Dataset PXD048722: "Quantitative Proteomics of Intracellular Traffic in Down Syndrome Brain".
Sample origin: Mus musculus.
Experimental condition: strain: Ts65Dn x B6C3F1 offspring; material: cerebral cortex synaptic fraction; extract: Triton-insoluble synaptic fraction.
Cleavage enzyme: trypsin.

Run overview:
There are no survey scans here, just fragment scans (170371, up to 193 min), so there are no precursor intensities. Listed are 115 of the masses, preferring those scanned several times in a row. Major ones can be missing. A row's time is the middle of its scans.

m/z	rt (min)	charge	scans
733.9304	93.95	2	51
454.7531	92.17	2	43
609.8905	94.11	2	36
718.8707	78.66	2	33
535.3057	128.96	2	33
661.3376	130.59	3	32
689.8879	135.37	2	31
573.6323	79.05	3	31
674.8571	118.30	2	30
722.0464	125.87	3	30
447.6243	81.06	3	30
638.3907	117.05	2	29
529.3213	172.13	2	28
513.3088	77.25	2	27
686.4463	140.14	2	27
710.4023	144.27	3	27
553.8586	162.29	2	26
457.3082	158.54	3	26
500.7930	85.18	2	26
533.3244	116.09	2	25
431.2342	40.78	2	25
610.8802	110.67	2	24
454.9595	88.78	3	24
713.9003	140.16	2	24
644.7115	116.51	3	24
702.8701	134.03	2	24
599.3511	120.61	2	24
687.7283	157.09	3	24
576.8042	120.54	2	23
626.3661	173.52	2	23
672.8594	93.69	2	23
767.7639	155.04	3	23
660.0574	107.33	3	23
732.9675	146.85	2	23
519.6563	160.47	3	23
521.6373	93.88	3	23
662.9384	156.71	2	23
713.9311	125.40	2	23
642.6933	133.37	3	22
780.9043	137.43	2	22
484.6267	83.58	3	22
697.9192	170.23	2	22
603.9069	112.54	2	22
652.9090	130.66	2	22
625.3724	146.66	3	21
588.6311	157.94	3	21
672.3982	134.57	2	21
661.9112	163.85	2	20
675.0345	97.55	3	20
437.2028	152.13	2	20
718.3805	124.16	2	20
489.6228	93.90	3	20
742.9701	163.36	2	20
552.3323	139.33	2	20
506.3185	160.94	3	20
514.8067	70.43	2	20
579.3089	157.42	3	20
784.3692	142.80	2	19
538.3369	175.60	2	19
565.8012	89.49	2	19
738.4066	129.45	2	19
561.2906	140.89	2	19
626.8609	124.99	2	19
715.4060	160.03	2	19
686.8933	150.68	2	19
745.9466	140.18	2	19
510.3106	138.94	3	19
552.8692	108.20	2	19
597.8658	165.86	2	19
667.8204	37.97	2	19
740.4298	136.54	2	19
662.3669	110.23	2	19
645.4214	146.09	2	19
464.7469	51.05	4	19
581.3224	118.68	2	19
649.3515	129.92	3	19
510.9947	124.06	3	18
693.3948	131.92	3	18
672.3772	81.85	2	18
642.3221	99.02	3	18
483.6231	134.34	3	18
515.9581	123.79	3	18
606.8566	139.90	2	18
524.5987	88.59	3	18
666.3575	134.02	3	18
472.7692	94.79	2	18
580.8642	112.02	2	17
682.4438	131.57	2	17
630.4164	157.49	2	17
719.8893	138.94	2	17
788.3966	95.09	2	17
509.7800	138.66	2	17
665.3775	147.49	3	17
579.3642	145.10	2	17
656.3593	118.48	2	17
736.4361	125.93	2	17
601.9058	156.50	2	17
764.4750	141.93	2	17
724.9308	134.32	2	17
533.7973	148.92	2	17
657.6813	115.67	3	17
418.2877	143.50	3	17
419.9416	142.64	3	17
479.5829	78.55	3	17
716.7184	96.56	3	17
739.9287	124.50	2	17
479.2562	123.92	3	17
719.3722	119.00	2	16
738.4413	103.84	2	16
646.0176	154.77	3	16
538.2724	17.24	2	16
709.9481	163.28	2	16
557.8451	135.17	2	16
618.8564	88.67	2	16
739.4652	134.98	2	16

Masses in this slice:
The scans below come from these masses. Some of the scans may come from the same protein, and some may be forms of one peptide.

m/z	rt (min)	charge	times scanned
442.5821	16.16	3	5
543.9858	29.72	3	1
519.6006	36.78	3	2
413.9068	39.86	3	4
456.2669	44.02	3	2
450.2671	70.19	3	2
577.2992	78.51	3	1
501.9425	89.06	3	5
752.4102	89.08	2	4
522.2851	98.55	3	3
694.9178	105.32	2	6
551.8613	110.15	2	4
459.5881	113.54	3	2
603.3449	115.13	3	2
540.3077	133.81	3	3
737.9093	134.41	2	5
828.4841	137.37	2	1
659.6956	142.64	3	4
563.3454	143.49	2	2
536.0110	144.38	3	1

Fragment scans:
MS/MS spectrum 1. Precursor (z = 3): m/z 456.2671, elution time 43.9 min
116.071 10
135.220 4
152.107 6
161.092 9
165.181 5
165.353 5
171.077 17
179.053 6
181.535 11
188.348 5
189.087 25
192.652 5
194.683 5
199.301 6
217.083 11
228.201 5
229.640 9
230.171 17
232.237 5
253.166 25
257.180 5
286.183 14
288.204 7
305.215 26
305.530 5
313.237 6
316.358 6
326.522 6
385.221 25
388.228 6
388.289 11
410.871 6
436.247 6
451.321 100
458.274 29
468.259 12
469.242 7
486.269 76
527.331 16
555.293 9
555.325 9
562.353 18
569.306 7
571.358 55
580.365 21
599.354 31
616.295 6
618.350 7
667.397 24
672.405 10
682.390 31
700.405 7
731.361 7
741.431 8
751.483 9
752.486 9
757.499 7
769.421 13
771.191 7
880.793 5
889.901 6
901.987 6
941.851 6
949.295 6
Proposed sequence: LRDTLTSEK[+304.2071] (0.99)
Protein: Calcyclin-binding protein (Cacybp, Q9CXW3)
Ion assignments: 161.092 is TS-CO internal | 171.077 is TS-H2O internal | 189.087 is TS internal | 217.083 is DT internal | 253.166 is b2-NH3+ | 305.215 is cleaved tag | 385.221 is b3+ | 451.321 is y1+ | 458.274 is a4+ | 468.259 is b4-H2O+ | 469.242 is b4-NH3+ | 486.269 is b4+ | 562.353 is y2-H2O+ | 571.358 is a5+ | 580.365 is y2+ | 599.354 is b5+ | 618.350 is y8-H2O++ | 667.397 is y3+ | 672.405 is a6+ | 682.390 is b6-H2O+ | 700.405 is b6+ | 769.421 is b7-H2O+

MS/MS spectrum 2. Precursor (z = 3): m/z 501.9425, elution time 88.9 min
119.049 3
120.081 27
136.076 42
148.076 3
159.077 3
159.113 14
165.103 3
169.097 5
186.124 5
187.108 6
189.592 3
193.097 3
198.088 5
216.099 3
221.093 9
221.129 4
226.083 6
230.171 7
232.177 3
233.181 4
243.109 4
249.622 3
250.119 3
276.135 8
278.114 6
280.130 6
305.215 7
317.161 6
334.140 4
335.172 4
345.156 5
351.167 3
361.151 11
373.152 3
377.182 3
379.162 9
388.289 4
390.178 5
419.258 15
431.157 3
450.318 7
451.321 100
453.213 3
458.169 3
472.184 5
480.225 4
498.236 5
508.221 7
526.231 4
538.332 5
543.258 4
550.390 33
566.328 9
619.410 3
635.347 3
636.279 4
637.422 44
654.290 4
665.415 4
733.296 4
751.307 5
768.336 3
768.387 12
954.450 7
Proposed sequence: YGGTFQNVSVK[+304.2071] (0.99)
Protein: AP-2 complex subunit alpha-2 (Ap2a2, P17427)
Ion assignments: 120.081 is imm(F) | 136.076 is imm(Y) | 159.077 is GT internal | 159.113 is VS-CO internal | 169.097 is VS-H2O internal | 187.108 is VS internal | 193.097 is a2+ | 198.088 is GGT-H2O internal | 216.099 is GGT internal | 221.093 is b2+ | 243.109 is QN internal | 250.119 is a3+ | 276.135 is FQ internal | 278.114 is b3+ | 305.215 is cleaved tag | 351.167 is a4+ | 361.151 is b4-H2O+ | 377.182 is TFQ internal | 379.162 is b4+ | 390.178 is FQN internal | 451.321 is y1+ | 498.236 is a5+ | 508.221 is b5-H2O+ | 526.231 is b5+ | 550.390 is y2+ | 619.410 is y3-H2O+ | 636.279 is b6-H2O+ | 637.422 is y3+ | 654.290 is b6+ | 751.307 is b7-NH3+ | 768.336 is b7+

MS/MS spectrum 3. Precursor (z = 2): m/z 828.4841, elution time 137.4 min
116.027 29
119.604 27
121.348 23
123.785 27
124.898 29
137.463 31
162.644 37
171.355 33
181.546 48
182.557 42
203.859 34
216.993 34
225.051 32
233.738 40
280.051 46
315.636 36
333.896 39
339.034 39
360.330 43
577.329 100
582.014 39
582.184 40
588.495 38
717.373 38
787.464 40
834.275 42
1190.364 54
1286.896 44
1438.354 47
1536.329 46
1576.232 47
Proposed sequence: [+304.2071]-ASNPLAAEFK[+304.2071] (0.30); or another sequence or form (0.70)
Protein: Rho guanine nucleotide exchange factor 11 (Arhgef11, Q68FM7), if the peptide is right
Ion assignments: 577.329 is b3+ | 787.464 is b5+

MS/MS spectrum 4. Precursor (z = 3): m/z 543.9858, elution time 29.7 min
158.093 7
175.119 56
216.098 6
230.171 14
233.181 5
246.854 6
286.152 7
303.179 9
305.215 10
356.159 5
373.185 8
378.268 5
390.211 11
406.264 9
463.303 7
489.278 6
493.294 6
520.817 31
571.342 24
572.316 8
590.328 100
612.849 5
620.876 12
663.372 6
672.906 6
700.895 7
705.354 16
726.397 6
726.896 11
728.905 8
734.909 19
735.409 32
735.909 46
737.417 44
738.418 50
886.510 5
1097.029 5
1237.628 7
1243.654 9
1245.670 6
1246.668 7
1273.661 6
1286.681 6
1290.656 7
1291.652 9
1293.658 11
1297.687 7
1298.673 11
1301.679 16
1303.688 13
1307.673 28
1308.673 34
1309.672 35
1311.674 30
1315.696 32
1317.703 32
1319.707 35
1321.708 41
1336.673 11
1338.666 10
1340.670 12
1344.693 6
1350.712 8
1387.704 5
Proposed sequence: [+304.2071]-TSK[+304.2071]DTVSQR (0.99)
Protein: AP-2 complex subunit alpha-2 (Ap2a2, P17427)
Ion assignments: 158.093 is y1-NH3+ | 175.119 is y1+ | 286.152 is y2-NH3+ | 303.179 is y2+ | 305.215 is cleaved tag | 373.185 is y3-NH3+ | 378.268 is a1+ | 390.211 is y3+ | 406.264 is b1+ | 463.303 is b3++ | 489.278 is y4+ | 493.294 is b2+ | 520.817 is b4++ | 571.342 is b5++ | 572.316 is y5-H2O+ | 590.328 is y5+ | 612.849 is y8++ | 620.876 is b6++ | 705.354 is y6+

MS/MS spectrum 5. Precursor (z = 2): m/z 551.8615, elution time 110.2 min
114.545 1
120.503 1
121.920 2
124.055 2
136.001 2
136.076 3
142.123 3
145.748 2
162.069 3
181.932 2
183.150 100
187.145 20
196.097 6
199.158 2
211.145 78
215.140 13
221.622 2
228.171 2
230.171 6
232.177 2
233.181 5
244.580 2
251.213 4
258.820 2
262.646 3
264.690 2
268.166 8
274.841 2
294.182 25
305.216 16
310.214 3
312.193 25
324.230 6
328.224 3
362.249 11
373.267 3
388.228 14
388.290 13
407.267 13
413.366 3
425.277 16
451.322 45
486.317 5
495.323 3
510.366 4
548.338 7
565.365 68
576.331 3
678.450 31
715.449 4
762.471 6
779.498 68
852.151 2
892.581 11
Proposed sequence: LPITLNK[+304.2071] (0.90); or IPLTINK[+304.2071] (0.05)
Protein: AP-2 complex subunit alpha-2 (Ap2a2, P17427) (or a close relative)
Ion assignments for the leading candidate: 183.150 is a2+ | 187.145 is IT-CO internal | 211.145 is b2+ | 215.140 is IT internal | 294.182 is PIT-H2O internal | 305.216 is cleaved tag | 310.214 is ITL-H2O internal | 312.193 is PIT internal | 324.230 is b3+ | 328.224 is ITL internal | 407.267 is b4-H2O+ | 425.277 is b4+ | 451.322 is y1+ | 486.317 is y6-H2O++ | 495.323 is y6++ | 548.338 is y2-NH3+ | 565.365 is y2+ | 678.450 is y3+ | 762.471 is y4-NH3+ | 779.498 is y4+ | 892.581 is y5+

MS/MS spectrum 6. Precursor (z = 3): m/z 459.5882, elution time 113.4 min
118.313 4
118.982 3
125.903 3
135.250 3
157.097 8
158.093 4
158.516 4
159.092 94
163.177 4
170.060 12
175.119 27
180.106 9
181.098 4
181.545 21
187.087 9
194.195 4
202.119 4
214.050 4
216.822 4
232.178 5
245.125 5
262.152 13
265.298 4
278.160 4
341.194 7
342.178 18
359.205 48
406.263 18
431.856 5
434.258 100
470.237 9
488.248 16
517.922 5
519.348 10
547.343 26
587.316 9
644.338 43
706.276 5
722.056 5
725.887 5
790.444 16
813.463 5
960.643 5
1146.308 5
Proposed sequence: [+304.2071]-EIWGVEPSR (0.99)
Protein: Glycogen phosphorylase, muscle form (Pygm, Q9WUB3)
Ion assignments: 157.097 is GV internal | 158.093 is y1-NH3+ | 159.092 is imm(W) | 175.119 is y1+ | 180.106 is y3++ | 245.125 is y2-NH3+ | 262.152 is y2+ | 341.194 is y3-H2O+ | 342.178 is y3-NH3+ | 359.205 is y3+ | 406.263 is a1+ | 434.258 is b1+ | 470.237 is y4-H2O+ | 488.248 is y4+ | 519.348 is a2+ | 547.343 is b2+ | 587.316 is y5+ | 644.338 is y6+ | 790.444 is b4+

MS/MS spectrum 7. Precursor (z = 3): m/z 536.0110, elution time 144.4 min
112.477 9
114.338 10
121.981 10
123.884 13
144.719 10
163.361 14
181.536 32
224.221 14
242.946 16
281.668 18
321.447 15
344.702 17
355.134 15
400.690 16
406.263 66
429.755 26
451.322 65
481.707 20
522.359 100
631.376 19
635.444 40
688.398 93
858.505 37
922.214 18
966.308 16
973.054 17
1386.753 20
Proposed sequence: [+304.2071]-TPQGIGLLAK[+304.2071] (0.99)
Protein: Potassium voltage-gated channel subfamily KQT member 3 (Kcnq3, Q8K3F6)
Ion assignments: 406.263 is b1+ | 451.322 is y1+ | 522.359 is y2+ | 631.376 is b3+ | 635.444 is y3+ | 688.398 is b4+ | 858.505 is b6+

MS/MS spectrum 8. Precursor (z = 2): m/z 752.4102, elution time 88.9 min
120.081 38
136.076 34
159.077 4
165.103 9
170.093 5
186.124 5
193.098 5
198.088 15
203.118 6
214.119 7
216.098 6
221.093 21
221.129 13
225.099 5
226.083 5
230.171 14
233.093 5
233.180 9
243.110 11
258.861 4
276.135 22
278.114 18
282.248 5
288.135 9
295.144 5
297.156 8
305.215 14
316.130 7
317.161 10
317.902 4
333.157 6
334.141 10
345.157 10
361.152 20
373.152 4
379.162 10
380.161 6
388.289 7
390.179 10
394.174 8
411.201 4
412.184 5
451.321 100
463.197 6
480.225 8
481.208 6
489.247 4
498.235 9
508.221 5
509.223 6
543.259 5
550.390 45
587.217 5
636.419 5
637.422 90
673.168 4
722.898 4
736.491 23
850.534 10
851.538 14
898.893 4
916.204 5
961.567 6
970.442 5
Same neutral mass as scan 2, in a different charge state and at about the same time. Shared peaks include that scan's b2+, b3+, b4+, y1+, y2+ and y3+.
Proposed sequence: YGGTFQNVSVK[+304.2071] (0.99)
Protein: AP-2 complex subunit alpha-2 (Ap2a2, P17427)
Ion assignments: 120.081 is imm(F) | 136.076 is imm(Y) | 159.077 is GT internal | 186.124 is NV-CO internal | 193.098 is a2+ | 198.088 is GGT-H2O internal | 214.119 is NV internal | 216.098 is GGT internal | 221.093 is b2+ | 243.110 is QN internal | 276.135 is FQ internal | 278.114 is b3+ | 305.215 is cleaved tag | 361.152 is b4-H2O+ | 379.162 is b4+ | 390.179 is FQN internal | 451.321 is y1+ | 489.247 is FQNV internal | 508.221 is b5-H2O+ | 550.390 is y2+ | 637.422 is y3+ | 736.491 is y4+ | 850.534 is y5+ | 961.567 is y6-NH3+

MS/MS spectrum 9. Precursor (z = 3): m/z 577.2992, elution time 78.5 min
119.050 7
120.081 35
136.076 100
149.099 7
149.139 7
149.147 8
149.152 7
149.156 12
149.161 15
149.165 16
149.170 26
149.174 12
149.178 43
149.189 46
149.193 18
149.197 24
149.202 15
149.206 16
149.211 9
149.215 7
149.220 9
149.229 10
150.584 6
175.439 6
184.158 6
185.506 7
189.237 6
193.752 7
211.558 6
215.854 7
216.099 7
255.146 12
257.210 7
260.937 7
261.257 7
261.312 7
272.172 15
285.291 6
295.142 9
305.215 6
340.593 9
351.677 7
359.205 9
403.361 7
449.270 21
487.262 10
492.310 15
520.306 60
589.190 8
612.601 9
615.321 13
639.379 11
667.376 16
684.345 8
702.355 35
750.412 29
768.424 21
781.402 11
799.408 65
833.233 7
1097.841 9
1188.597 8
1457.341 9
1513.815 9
Proposed sequence: [+304.2071]-GSAFTYPSQQSPR (0.99)
Protein: Potassium voltage-gated channel subfamily KQT member 3 (Kcnq3, Q8K3F6)
Ion assignments: 120.081 is imm(F) | 136.076 is imm(Y) | 216.099 is SQ internal | 255.146 is y2-NH3+ | 272.172 is y2+ | 305.215 is cleaved tag | 351.677 is y6++ | 359.205 is y3+ | 449.270 is b2+ | 487.262 is y4+ | 492.310 is a3+ | 520.306 is b3+ | 615.321 is y5+ | 639.379 is a4+ | 667.376 is b4+ | 684.345 is y6-H2O+ | 702.355 is y6+ | 750.412 is b5-H2O+ | 768.424 is b5+ | 781.402 is y7-H2O+ | 799.408 is y7+

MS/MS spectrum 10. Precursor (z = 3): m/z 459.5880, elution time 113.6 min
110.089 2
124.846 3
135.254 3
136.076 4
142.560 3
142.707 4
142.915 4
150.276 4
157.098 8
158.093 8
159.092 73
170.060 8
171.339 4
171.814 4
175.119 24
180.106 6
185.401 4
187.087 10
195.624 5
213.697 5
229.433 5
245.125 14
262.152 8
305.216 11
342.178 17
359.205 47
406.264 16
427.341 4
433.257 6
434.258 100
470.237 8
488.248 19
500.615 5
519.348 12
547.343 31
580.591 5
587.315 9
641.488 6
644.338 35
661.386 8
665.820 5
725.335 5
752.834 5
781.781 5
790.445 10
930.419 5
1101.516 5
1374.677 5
The same precursor as scan 6 and at about the same time. The peaks in common include that scan's b4+, y1+, y2+, y3+, y3++, y4+, y5+ and y6+.
Proposed sequence: [+304.2071]-EIWGVEPSR (0.99)
Protein: Glycogen phosphorylase, muscle form (Pygm, Q9WUB3)
Ion assignments: 157.098 is GV internal | 158.093 is y1-NH3+ | 159.092 is imm(W) | 175.119 is y1+ | 180.106 is y3++ | 245.125 is y2-NH3+ | 262.152 is y2+ | 305.216 is cleaved tag | 342.178 is y3-NH3+ | 359.205 is y3+ | 406.264 is a1+ | 434.258 is b1+ | 470.237 is y4-H2O+ | 488.248 is y4+ | 519.348 is a2+ | 547.343 is b2+ | 587.315 is y5+ | 644.338 is y6+ | 790.445 is b4+

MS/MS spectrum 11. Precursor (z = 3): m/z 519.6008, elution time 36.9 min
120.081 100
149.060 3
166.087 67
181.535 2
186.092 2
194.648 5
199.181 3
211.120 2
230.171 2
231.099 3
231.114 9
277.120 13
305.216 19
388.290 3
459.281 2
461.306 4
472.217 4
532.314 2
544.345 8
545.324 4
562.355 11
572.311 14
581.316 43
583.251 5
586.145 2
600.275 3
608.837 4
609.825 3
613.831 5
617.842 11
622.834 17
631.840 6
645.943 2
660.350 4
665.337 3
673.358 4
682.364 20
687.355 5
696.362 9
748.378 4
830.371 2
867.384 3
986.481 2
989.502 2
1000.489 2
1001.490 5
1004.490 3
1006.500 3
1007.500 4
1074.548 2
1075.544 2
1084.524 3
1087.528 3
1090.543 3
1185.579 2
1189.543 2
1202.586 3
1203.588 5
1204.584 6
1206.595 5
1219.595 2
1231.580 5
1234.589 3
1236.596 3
Proposed sequence: EK[+304.2071]QAREDTEF (0.99)
Protein: Calcyclin-binding protein (Cacybp, Q9CXW3)
Ion assignments: 120.081 is imm(F) | 166.087 is y1+ | 231.099 is TE internal | 277.120 is y2-H2O+ | 305.216 is cleaved tag | 459.281 is b5++ | 472.217 is ARED internal | 544.345 is b2-H2O+ | 545.324 is b2-NH3+ | 562.355 is b2+ | 572.311 is b7-H2O++ | 581.316 is b7++ | 622.834 is b8-H2O++ | 631.840 is b8++ | 687.355 is b9-H2O++ | 696.362 is b9++ | 867.384 is y7+

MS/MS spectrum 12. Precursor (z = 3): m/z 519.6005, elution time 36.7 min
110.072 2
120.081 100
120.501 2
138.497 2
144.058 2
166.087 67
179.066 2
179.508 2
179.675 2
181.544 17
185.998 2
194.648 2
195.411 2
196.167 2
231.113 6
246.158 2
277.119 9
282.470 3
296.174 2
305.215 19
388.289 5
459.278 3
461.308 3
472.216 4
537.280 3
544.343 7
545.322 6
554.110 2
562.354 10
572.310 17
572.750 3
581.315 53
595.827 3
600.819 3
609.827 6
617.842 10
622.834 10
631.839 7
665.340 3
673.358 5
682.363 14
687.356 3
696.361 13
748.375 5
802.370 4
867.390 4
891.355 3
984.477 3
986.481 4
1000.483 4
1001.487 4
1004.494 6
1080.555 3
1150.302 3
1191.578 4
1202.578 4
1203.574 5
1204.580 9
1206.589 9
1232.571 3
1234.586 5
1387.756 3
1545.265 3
The same precursor as scan 11 and at about the same time. The peaks in common include that scan's b2+, b5++, b7++, b8++, b9++, y1+ and y7+.
Proposed sequence: EK[+304.2071]QAREDTEF (0.99)
Protein: Calcyclin-binding protein (Cacybp, Q9CXW3)
Ion assignments: 120.081 is imm(F) | 166.087 is y1+ | 277.119 is y2-H2O+ | 305.215 is cleaved tag | 459.278 is b5++ | 472.216 is ARED internal | 544.343 is b2-H2O+ | 545.322 is b2-NH3+ | 562.354 is b2+ | 572.310 is b7-H2O++ | 581.315 is b7++ | 622.834 is b8-H2O++ | 631.839 is b8++ | 687.356 is b9-H2O++ | 696.361 is b9++ | 867.390 is y7+

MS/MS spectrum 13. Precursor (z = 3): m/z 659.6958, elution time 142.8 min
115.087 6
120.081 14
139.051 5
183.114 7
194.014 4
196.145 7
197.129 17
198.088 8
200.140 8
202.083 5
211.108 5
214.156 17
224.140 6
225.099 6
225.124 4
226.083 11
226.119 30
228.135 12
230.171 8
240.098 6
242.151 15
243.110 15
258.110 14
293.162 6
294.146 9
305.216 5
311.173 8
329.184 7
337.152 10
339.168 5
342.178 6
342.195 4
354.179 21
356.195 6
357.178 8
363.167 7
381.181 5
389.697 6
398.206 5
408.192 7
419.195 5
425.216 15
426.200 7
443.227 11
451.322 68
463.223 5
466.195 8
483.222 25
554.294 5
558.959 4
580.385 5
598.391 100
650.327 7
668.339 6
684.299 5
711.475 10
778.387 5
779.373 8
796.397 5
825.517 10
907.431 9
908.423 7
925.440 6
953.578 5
Proposed sequence: QLSNPQQEVQNIFK[+304.2071] (0.99)
Protein: AP-2 complex subunit alpha-2 (Ap2a2, P17427)
Ion assignments: 120.081 is imm(F) | 200.140 is VQ-CO internal | 202.083 is SN internal | 214.156 is a2+ | 224.140 is b2-H2O+ | 225.124 is b2-NH3+ | 226.119 is PQ internal | 228.135 is VQ internal | 240.098 is QE-H2O internal | 242.151 is b2+ | 243.110 is QN internal | 258.110 is QE internal | 305.216 is cleaved tag | 311.173 is b3-H2O+ | 329.184 is b3+ | 339.168 is QEV-H2O internal | 342.178 is VQN internal | 354.179 is PQQ internal | 356.195 is QNI internal | 357.178 is QEV internal | 425.216 is b4-H2O+ | 426.200 is b4-NH3+ | 443.227 is b4+ | 451.322 is y1+ | 483.222 is PQQE internal | 598.391 is y2+ | 650.327 is b6-H2O+ | 668.339 is b6+ | 711.475 is y3+ | 778.387 is b7-H2O+ | 779.373 is b7-NH3+ | 796.397 is b7+ | 825.517 is y4+ | 907.431 is b8-H2O+ | 908.423 is b8-NH3+ | 925.440 is b8+ | 953.578 is y5+

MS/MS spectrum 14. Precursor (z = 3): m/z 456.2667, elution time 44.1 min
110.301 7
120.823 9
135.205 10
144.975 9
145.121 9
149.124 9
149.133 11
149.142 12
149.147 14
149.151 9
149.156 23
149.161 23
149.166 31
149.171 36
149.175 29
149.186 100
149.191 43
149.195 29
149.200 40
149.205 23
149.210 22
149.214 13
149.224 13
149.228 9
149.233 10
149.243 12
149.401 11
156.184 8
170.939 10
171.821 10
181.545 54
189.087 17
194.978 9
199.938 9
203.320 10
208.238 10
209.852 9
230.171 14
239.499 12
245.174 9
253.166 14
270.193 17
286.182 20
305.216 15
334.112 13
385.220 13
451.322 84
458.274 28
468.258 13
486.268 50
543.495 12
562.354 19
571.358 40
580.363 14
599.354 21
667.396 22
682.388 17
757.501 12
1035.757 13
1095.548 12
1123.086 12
The same precursor as scan 1 and at about the same time. Shared peaks include that scan's b3+, b4+, b5+, y1+, y2+ and y3+.
Proposed sequence: LRDTLTSEK[+304.2071] (0.99)
Protein: Calcyclin-binding protein (Cacybp, Q9CXW3)
Ion assignments: 253.166 is b2-NH3+ | 270.193 is b2+ | 305.216 is cleaved tag | 385.220 is b3+ | 451.322 is y1+ | 458.274 is a4+ | 468.258 is b4-H2O+ | 486.268 is b4+ | 562.354 is y2-H2O+ | 571.358 is a5+ | 580.363 is y2+ | 599.354 is b5+ | 667.396 is y3+ | 682.388 is b6-H2O+

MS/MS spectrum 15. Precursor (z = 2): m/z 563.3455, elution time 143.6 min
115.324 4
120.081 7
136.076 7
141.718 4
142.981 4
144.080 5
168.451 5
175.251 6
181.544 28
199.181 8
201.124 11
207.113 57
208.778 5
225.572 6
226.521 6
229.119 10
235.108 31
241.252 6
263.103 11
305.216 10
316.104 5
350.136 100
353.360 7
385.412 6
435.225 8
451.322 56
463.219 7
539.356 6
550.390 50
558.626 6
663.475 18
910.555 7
Proposed sequence: SFDLLVK[+304.2071] (0.95)
Protein: Calcyclin-binding protein (Cacybp, Q9CXW3)
Ion assignments: 120.081 is imm(F) | 201.124 is DL-CO internal | 207.113 is a2+ | 229.119 is DL internal | 235.108 is b2+ | 263.103 is FD internal | 305.216 is cleaved tag | 350.136 is b3+ | 435.225 is a4+ | 451.322 is y1+ | 463.219 is b4+ | 550.390 is y2+ | 663.475 is y3+

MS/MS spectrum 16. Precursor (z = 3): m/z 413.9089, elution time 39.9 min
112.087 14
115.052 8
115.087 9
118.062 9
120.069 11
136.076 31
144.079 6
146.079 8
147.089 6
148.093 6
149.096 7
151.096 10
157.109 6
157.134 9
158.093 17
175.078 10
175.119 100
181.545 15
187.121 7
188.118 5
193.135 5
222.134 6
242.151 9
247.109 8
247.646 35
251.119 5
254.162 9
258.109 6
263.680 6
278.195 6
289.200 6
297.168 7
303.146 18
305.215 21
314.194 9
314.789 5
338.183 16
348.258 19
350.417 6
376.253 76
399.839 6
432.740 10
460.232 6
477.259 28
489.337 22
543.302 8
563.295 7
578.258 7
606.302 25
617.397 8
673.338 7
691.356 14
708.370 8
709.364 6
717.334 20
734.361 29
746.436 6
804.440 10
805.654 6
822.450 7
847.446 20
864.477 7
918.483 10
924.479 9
Proposed sequence: [+304.2071]-ALQEYRR (0.90)
Protein: Clusterin (Clu, Q06890)
Ion assignments: 112.087 is imm(R-NH3) | 136.076 is imm(Y) | 157.109 is y1-H2O+ | 158.093 is y1-NH3+ | 175.119 is y1+ | 242.151 is LQ internal | 247.646 is y3++ | 258.109 is QE internal | 305.215 is cleaved tag | 314.194 is y2-NH3+ | 348.258 is a1+ | 376.253 is b1+ | 432.740 is y6++ | 477.259 is y3-NH3+ | 489.337 is b2+ | 606.302 is y4-NH3+ | 617.397 is b3+ | 734.361 is y5-NH3+ | 746.436 is b4+ | 847.446 is y6-NH3+ | 864.477 is y6+

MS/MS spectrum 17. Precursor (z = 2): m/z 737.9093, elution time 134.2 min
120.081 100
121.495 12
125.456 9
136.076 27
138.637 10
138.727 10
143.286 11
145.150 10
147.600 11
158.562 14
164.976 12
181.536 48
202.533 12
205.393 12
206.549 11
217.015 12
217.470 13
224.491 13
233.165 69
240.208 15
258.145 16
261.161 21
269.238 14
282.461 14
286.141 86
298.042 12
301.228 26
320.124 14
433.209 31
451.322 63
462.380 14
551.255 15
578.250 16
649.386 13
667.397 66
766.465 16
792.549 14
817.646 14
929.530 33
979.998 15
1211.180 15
Proposed sequence: no peptide assigned

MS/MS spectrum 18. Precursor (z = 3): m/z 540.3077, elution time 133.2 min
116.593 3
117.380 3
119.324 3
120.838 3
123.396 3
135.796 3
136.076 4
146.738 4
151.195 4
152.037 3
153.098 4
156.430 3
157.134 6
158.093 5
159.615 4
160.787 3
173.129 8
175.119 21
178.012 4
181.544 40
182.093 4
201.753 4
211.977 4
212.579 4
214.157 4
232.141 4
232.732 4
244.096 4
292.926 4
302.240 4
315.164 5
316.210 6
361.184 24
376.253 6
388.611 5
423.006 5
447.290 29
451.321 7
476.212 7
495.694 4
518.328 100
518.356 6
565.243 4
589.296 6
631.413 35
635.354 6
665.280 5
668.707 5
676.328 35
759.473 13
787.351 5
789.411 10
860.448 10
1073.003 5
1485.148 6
Proposed sequence: [+304.2071]-AAAIQAISLDADR (0.99)
Protein: Semaphorin-7A (Sema7a, Q9QUR8)
Ion assignments: 158.093 is y1-NH3+ | 175.119 is y1+ | 361.184 is y3+ | 376.253 is b1+ | 447.290 is b2+ | 476.212 is y4+ | 518.328 is b3+ | 589.296 is y5+ | 631.413 is b4+ | 676.328 is y6+ | 759.473 is b5+ | 789.411 is y7+ | 860.448 is y8+

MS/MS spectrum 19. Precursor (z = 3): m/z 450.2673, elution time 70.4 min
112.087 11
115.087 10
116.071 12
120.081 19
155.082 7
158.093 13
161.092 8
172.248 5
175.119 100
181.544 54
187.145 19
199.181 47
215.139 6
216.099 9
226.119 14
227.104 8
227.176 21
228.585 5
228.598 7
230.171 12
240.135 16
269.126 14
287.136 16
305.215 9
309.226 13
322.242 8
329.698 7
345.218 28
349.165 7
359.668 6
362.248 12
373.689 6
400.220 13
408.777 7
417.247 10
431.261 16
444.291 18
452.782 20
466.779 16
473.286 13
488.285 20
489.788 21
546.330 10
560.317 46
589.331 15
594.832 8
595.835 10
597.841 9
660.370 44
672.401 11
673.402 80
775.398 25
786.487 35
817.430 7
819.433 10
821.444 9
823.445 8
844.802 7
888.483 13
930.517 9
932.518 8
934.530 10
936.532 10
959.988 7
Proposed sequence: [+304.2071]-RLDATALER (0.99)
Protein: Rho guanine nucleotide exchange factor 11 (Arhgef11, Q68FM7)
Ion assignments: 112.087 is imm(R-NH3) | 158.093 is y1-NH3+ | 175.119 is y1+ | 287.136 is y2-NH3+ | 305.215 is cleaved tag | 345.218 is b3++ | 400.220 is y3-NH3+ | 417.247 is y3+ | 431.261 is b5++ | 466.779 is b6++ | 488.285 is y4+ | 589.331 is y5+ | 660.370 is y6+ | 672.401 is b3-NH3+ | 775.398 is y7+ | 888.483 is y8+

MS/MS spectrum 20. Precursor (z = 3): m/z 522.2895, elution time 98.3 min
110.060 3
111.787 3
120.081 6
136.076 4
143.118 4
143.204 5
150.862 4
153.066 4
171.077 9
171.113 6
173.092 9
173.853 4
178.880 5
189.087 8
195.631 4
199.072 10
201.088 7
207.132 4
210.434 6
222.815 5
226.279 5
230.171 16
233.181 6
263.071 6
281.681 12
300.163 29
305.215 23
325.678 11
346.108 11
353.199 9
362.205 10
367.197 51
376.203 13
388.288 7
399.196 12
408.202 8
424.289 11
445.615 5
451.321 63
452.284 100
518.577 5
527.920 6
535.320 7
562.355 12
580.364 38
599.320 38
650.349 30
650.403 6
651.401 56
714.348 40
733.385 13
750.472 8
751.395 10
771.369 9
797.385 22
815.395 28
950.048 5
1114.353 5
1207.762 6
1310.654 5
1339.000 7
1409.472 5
Proposed sequence: [+304.2071]-FM[+15.9949]DTVAEK[+304.2071] (0.99)
Protein: Clusterin (Clu, Q06890)
Ion assignments: 120.081 is imm(F) | 143.118 is VA-CO internal | 171.113 is VA internal | 173.092 is AE-CO internal | 201.088 is AE internal | 263.071 is M[+15.9949]D internal | 281.681 is y2-H2O++ | 305.215 is cleaved tag | 424.289 is a1+ | 451.321 is y1+ | 452.284 is b1+ | 535.320 is b2-CH4SO+ | 562.355 is y2-H2O+ | 580.364 is y2+ | 599.320 is b2+ | 650.349 is b3-CH4SO+ | 651.401 is y3+ | 714.348 is b3+ | 750.472 is y4+ | 751.395 is b4-CH4SO+ | 797.385 is b4-H2O+ | 815.395 is b4+

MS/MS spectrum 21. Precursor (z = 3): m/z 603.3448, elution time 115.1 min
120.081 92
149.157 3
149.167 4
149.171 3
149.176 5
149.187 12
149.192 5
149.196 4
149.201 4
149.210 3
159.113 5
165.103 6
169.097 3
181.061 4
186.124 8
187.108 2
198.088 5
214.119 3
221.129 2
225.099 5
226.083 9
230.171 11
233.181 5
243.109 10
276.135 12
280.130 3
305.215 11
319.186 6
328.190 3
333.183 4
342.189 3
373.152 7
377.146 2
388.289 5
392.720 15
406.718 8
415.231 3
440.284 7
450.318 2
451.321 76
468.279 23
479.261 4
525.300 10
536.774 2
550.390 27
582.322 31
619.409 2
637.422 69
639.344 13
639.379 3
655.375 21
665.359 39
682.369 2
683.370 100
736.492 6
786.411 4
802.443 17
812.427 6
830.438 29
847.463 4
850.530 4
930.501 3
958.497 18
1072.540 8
Compared with scan 8, the neutral mass is about 304.21 Da heavier. Recurring here: that scan's y1+, y2+, y3+, y4+ and y5+. Shifted by that mass: scan 8's b2+ to 525.300, b3+ to 582.322, b4+ to 683.370.
Proposed sequence: [+304.2071]-YGGTFQNVSVK[+304.2071] (0.99)
Protein: AP-2 complex subunit alpha-2 (Ap2a2, P17427)
Ion assignments: 120.081 is imm(F) | 159.113 is VS-CO internal | 169.097 is VS-H2O internal | 186.124 is NV-CO internal | 187.108 is VS internal | 214.119 is NV internal | 243.109 is QN internal | 276.135 is FQ internal | 305.215 is cleaved tag | 440.284 is a1+ | 451.321 is y1+ | 468.279 is b1+ | 525.300 is b2+ | 550.390 is y2+ | 582.322 is b3+ | 619.409 is y3-H2O+ | 637.422 is y3+ | 655.375 is a4+ | 665.359 is b4-H2O+ | 683.370 is b4+ | 736.492 is y4+ | 802.443 is a5+ | 812.427 is b5-H2O+ | 830.438 is b5+ | 850.530 is y5+ | 930.501 is a6+ | 958.497 is b6+ | 1072.540 is b7+

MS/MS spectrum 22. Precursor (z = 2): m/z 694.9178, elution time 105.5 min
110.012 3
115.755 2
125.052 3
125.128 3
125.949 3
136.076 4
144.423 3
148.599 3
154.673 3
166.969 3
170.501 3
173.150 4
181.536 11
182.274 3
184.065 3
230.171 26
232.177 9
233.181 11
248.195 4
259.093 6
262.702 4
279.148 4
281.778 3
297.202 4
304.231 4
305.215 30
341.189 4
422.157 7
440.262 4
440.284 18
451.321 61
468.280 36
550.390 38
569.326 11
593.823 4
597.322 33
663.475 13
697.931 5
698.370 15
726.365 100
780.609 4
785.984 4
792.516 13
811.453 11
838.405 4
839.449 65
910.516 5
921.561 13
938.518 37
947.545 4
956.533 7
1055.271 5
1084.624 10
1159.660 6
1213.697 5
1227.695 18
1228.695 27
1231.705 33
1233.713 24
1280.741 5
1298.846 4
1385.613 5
Proposed sequence: unassigned

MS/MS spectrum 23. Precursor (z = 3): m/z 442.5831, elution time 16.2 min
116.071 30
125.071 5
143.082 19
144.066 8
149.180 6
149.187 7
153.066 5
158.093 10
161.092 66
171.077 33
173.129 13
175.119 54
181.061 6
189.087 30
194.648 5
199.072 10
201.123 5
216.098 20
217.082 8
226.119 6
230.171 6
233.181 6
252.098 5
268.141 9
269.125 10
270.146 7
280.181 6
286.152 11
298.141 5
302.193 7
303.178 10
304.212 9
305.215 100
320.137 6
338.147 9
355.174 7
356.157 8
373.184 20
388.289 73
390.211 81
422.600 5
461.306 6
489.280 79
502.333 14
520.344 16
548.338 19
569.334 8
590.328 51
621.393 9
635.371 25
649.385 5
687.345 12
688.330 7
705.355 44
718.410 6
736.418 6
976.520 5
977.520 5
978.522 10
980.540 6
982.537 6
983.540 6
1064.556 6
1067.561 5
Compared with scan 4, the neutral mass is about 304.21 Da lighter. The peaks in common include scan 4's y1+, y2+, y3+, y4+, y5+ and y6+. Shifted by that mass: scan 4's b2+ to 189.087.
Proposed sequence: TSK[+304.2071]DTVSQR (0.99)
Protein: AP-2 complex subunit alpha-2 (Ap2a2, P17427)
Ion assignments: 158.093 is y1-NH3+ | 161.092 is a2+ | 171.077 is b2-H2O+ | 173.129 is TV-CO internal | 175.119 is y1+ | 189.087 is b2+ | 199.072 is DT-H2O internal | 201.123 is TV internal | 216.098 is SQ internal | 217.082 is DT internal | 286.152 is y2-NH3+ | 302.193 is b3-H2O++ | 303.178 is y2+ | 305.215 is cleaved tag | 373.184 is y3-NH3+ | 390.211 is y3+ | 489.280 is y4+ | 502.333 is SK[+304.2071]-H2O internal | 520.344 is SK[+304.2071] internal | 548.338 is K[+304.2071]D internal | 569.334 is y7++ | 590.328 is y5+ | 621.393 is b3+ | 635.371 is SK[+304.2071]D internal | 649.385 is K[+304.2071]DT internal | 687.345 is y6-H2O+ | 688.330 is y6-NH3+ | 705.355 is y6+ | 718.410 is b4-H2O+ | 736.418 is b4+

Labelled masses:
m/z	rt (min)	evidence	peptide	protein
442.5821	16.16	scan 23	TSK[+304.2071]DTVSQR	Ap2a2
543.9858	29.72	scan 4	[+304.2071]-TSK[+304.2071]DTVSQR	Ap2a2
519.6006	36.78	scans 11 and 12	EK[+304.2071]QAREDTEF	Cacybp
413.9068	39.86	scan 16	[+304.2071]-ALQEYRR	Clu
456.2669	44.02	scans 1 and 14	LRDTLTSEK[+304.2071]	Cacybp
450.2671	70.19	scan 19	[+304.2071]-RLDATALER	Arhgef11
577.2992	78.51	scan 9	[+304.2071]-GSAFTYPSQQSPR	Kcnq3
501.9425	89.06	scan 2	YGGTFQNVSVK[+304.2071]	Ap2a2
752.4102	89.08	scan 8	YGGTFQNVSVK[+304.2071]	Ap2a2
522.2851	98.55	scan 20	[+304.2071]-FM[+15.9949]DTVAEK[+304.2071]	Clu
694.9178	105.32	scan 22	unknown	-
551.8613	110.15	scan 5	LPITLNK[+304.2071]	Ap2a2 (or a close relative)
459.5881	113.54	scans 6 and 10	[+304.2071]-EIWGVEPSR	Pygm
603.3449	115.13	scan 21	[+304.2071]-YGGTFQNVSVK[+304.2071]	Ap2a2
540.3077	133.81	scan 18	[+304.2071]-AAAIQAISLDADR	Sema7a
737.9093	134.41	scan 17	unknown	-
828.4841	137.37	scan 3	[+304.2071]-ASNPLAAEFK[+304.2071] (only a guess)	Arhgef11, if the peptide is right
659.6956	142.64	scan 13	QLSNPQQEVQNIFK[+304.2071]	Ap2a2
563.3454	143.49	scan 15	SFDLLVK[+304.2071]	Cacybp
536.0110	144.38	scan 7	[+304.2071]-TPQGIGLLAK[+304.2071]	Kcnq3

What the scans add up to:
- Scans 1, 11, 12, 14 and 15: 3 peptides of Calcyclin-binding protein (Cacybp, Q9CXW3). These scans cover residues 27-35, 113-119 and 220-229 of its 229 residues.
- Scans 2, 4, 5, 8, 13, 21 and 23: 4 peptides of AP-2 complex subunit alpha-2 (Ap2a2, P17427). These scans cover residues 807-824, 842-855 and 921-929 of its 938 residues. 1 of the peptides could also come from a close relative.
- Scans 7 and 9: 2 peptides of Potassium voltage-gated channel subfamily KQT member 3 (Kcnq3, Q8K3F6). These scans cover residues 82-91 and 589-601 of its 873 residues.
- Scans 16 and 20: 2 peptides of Clusterin (Clu, Q06890). These scans cover residues 429-443 of its 448 residues.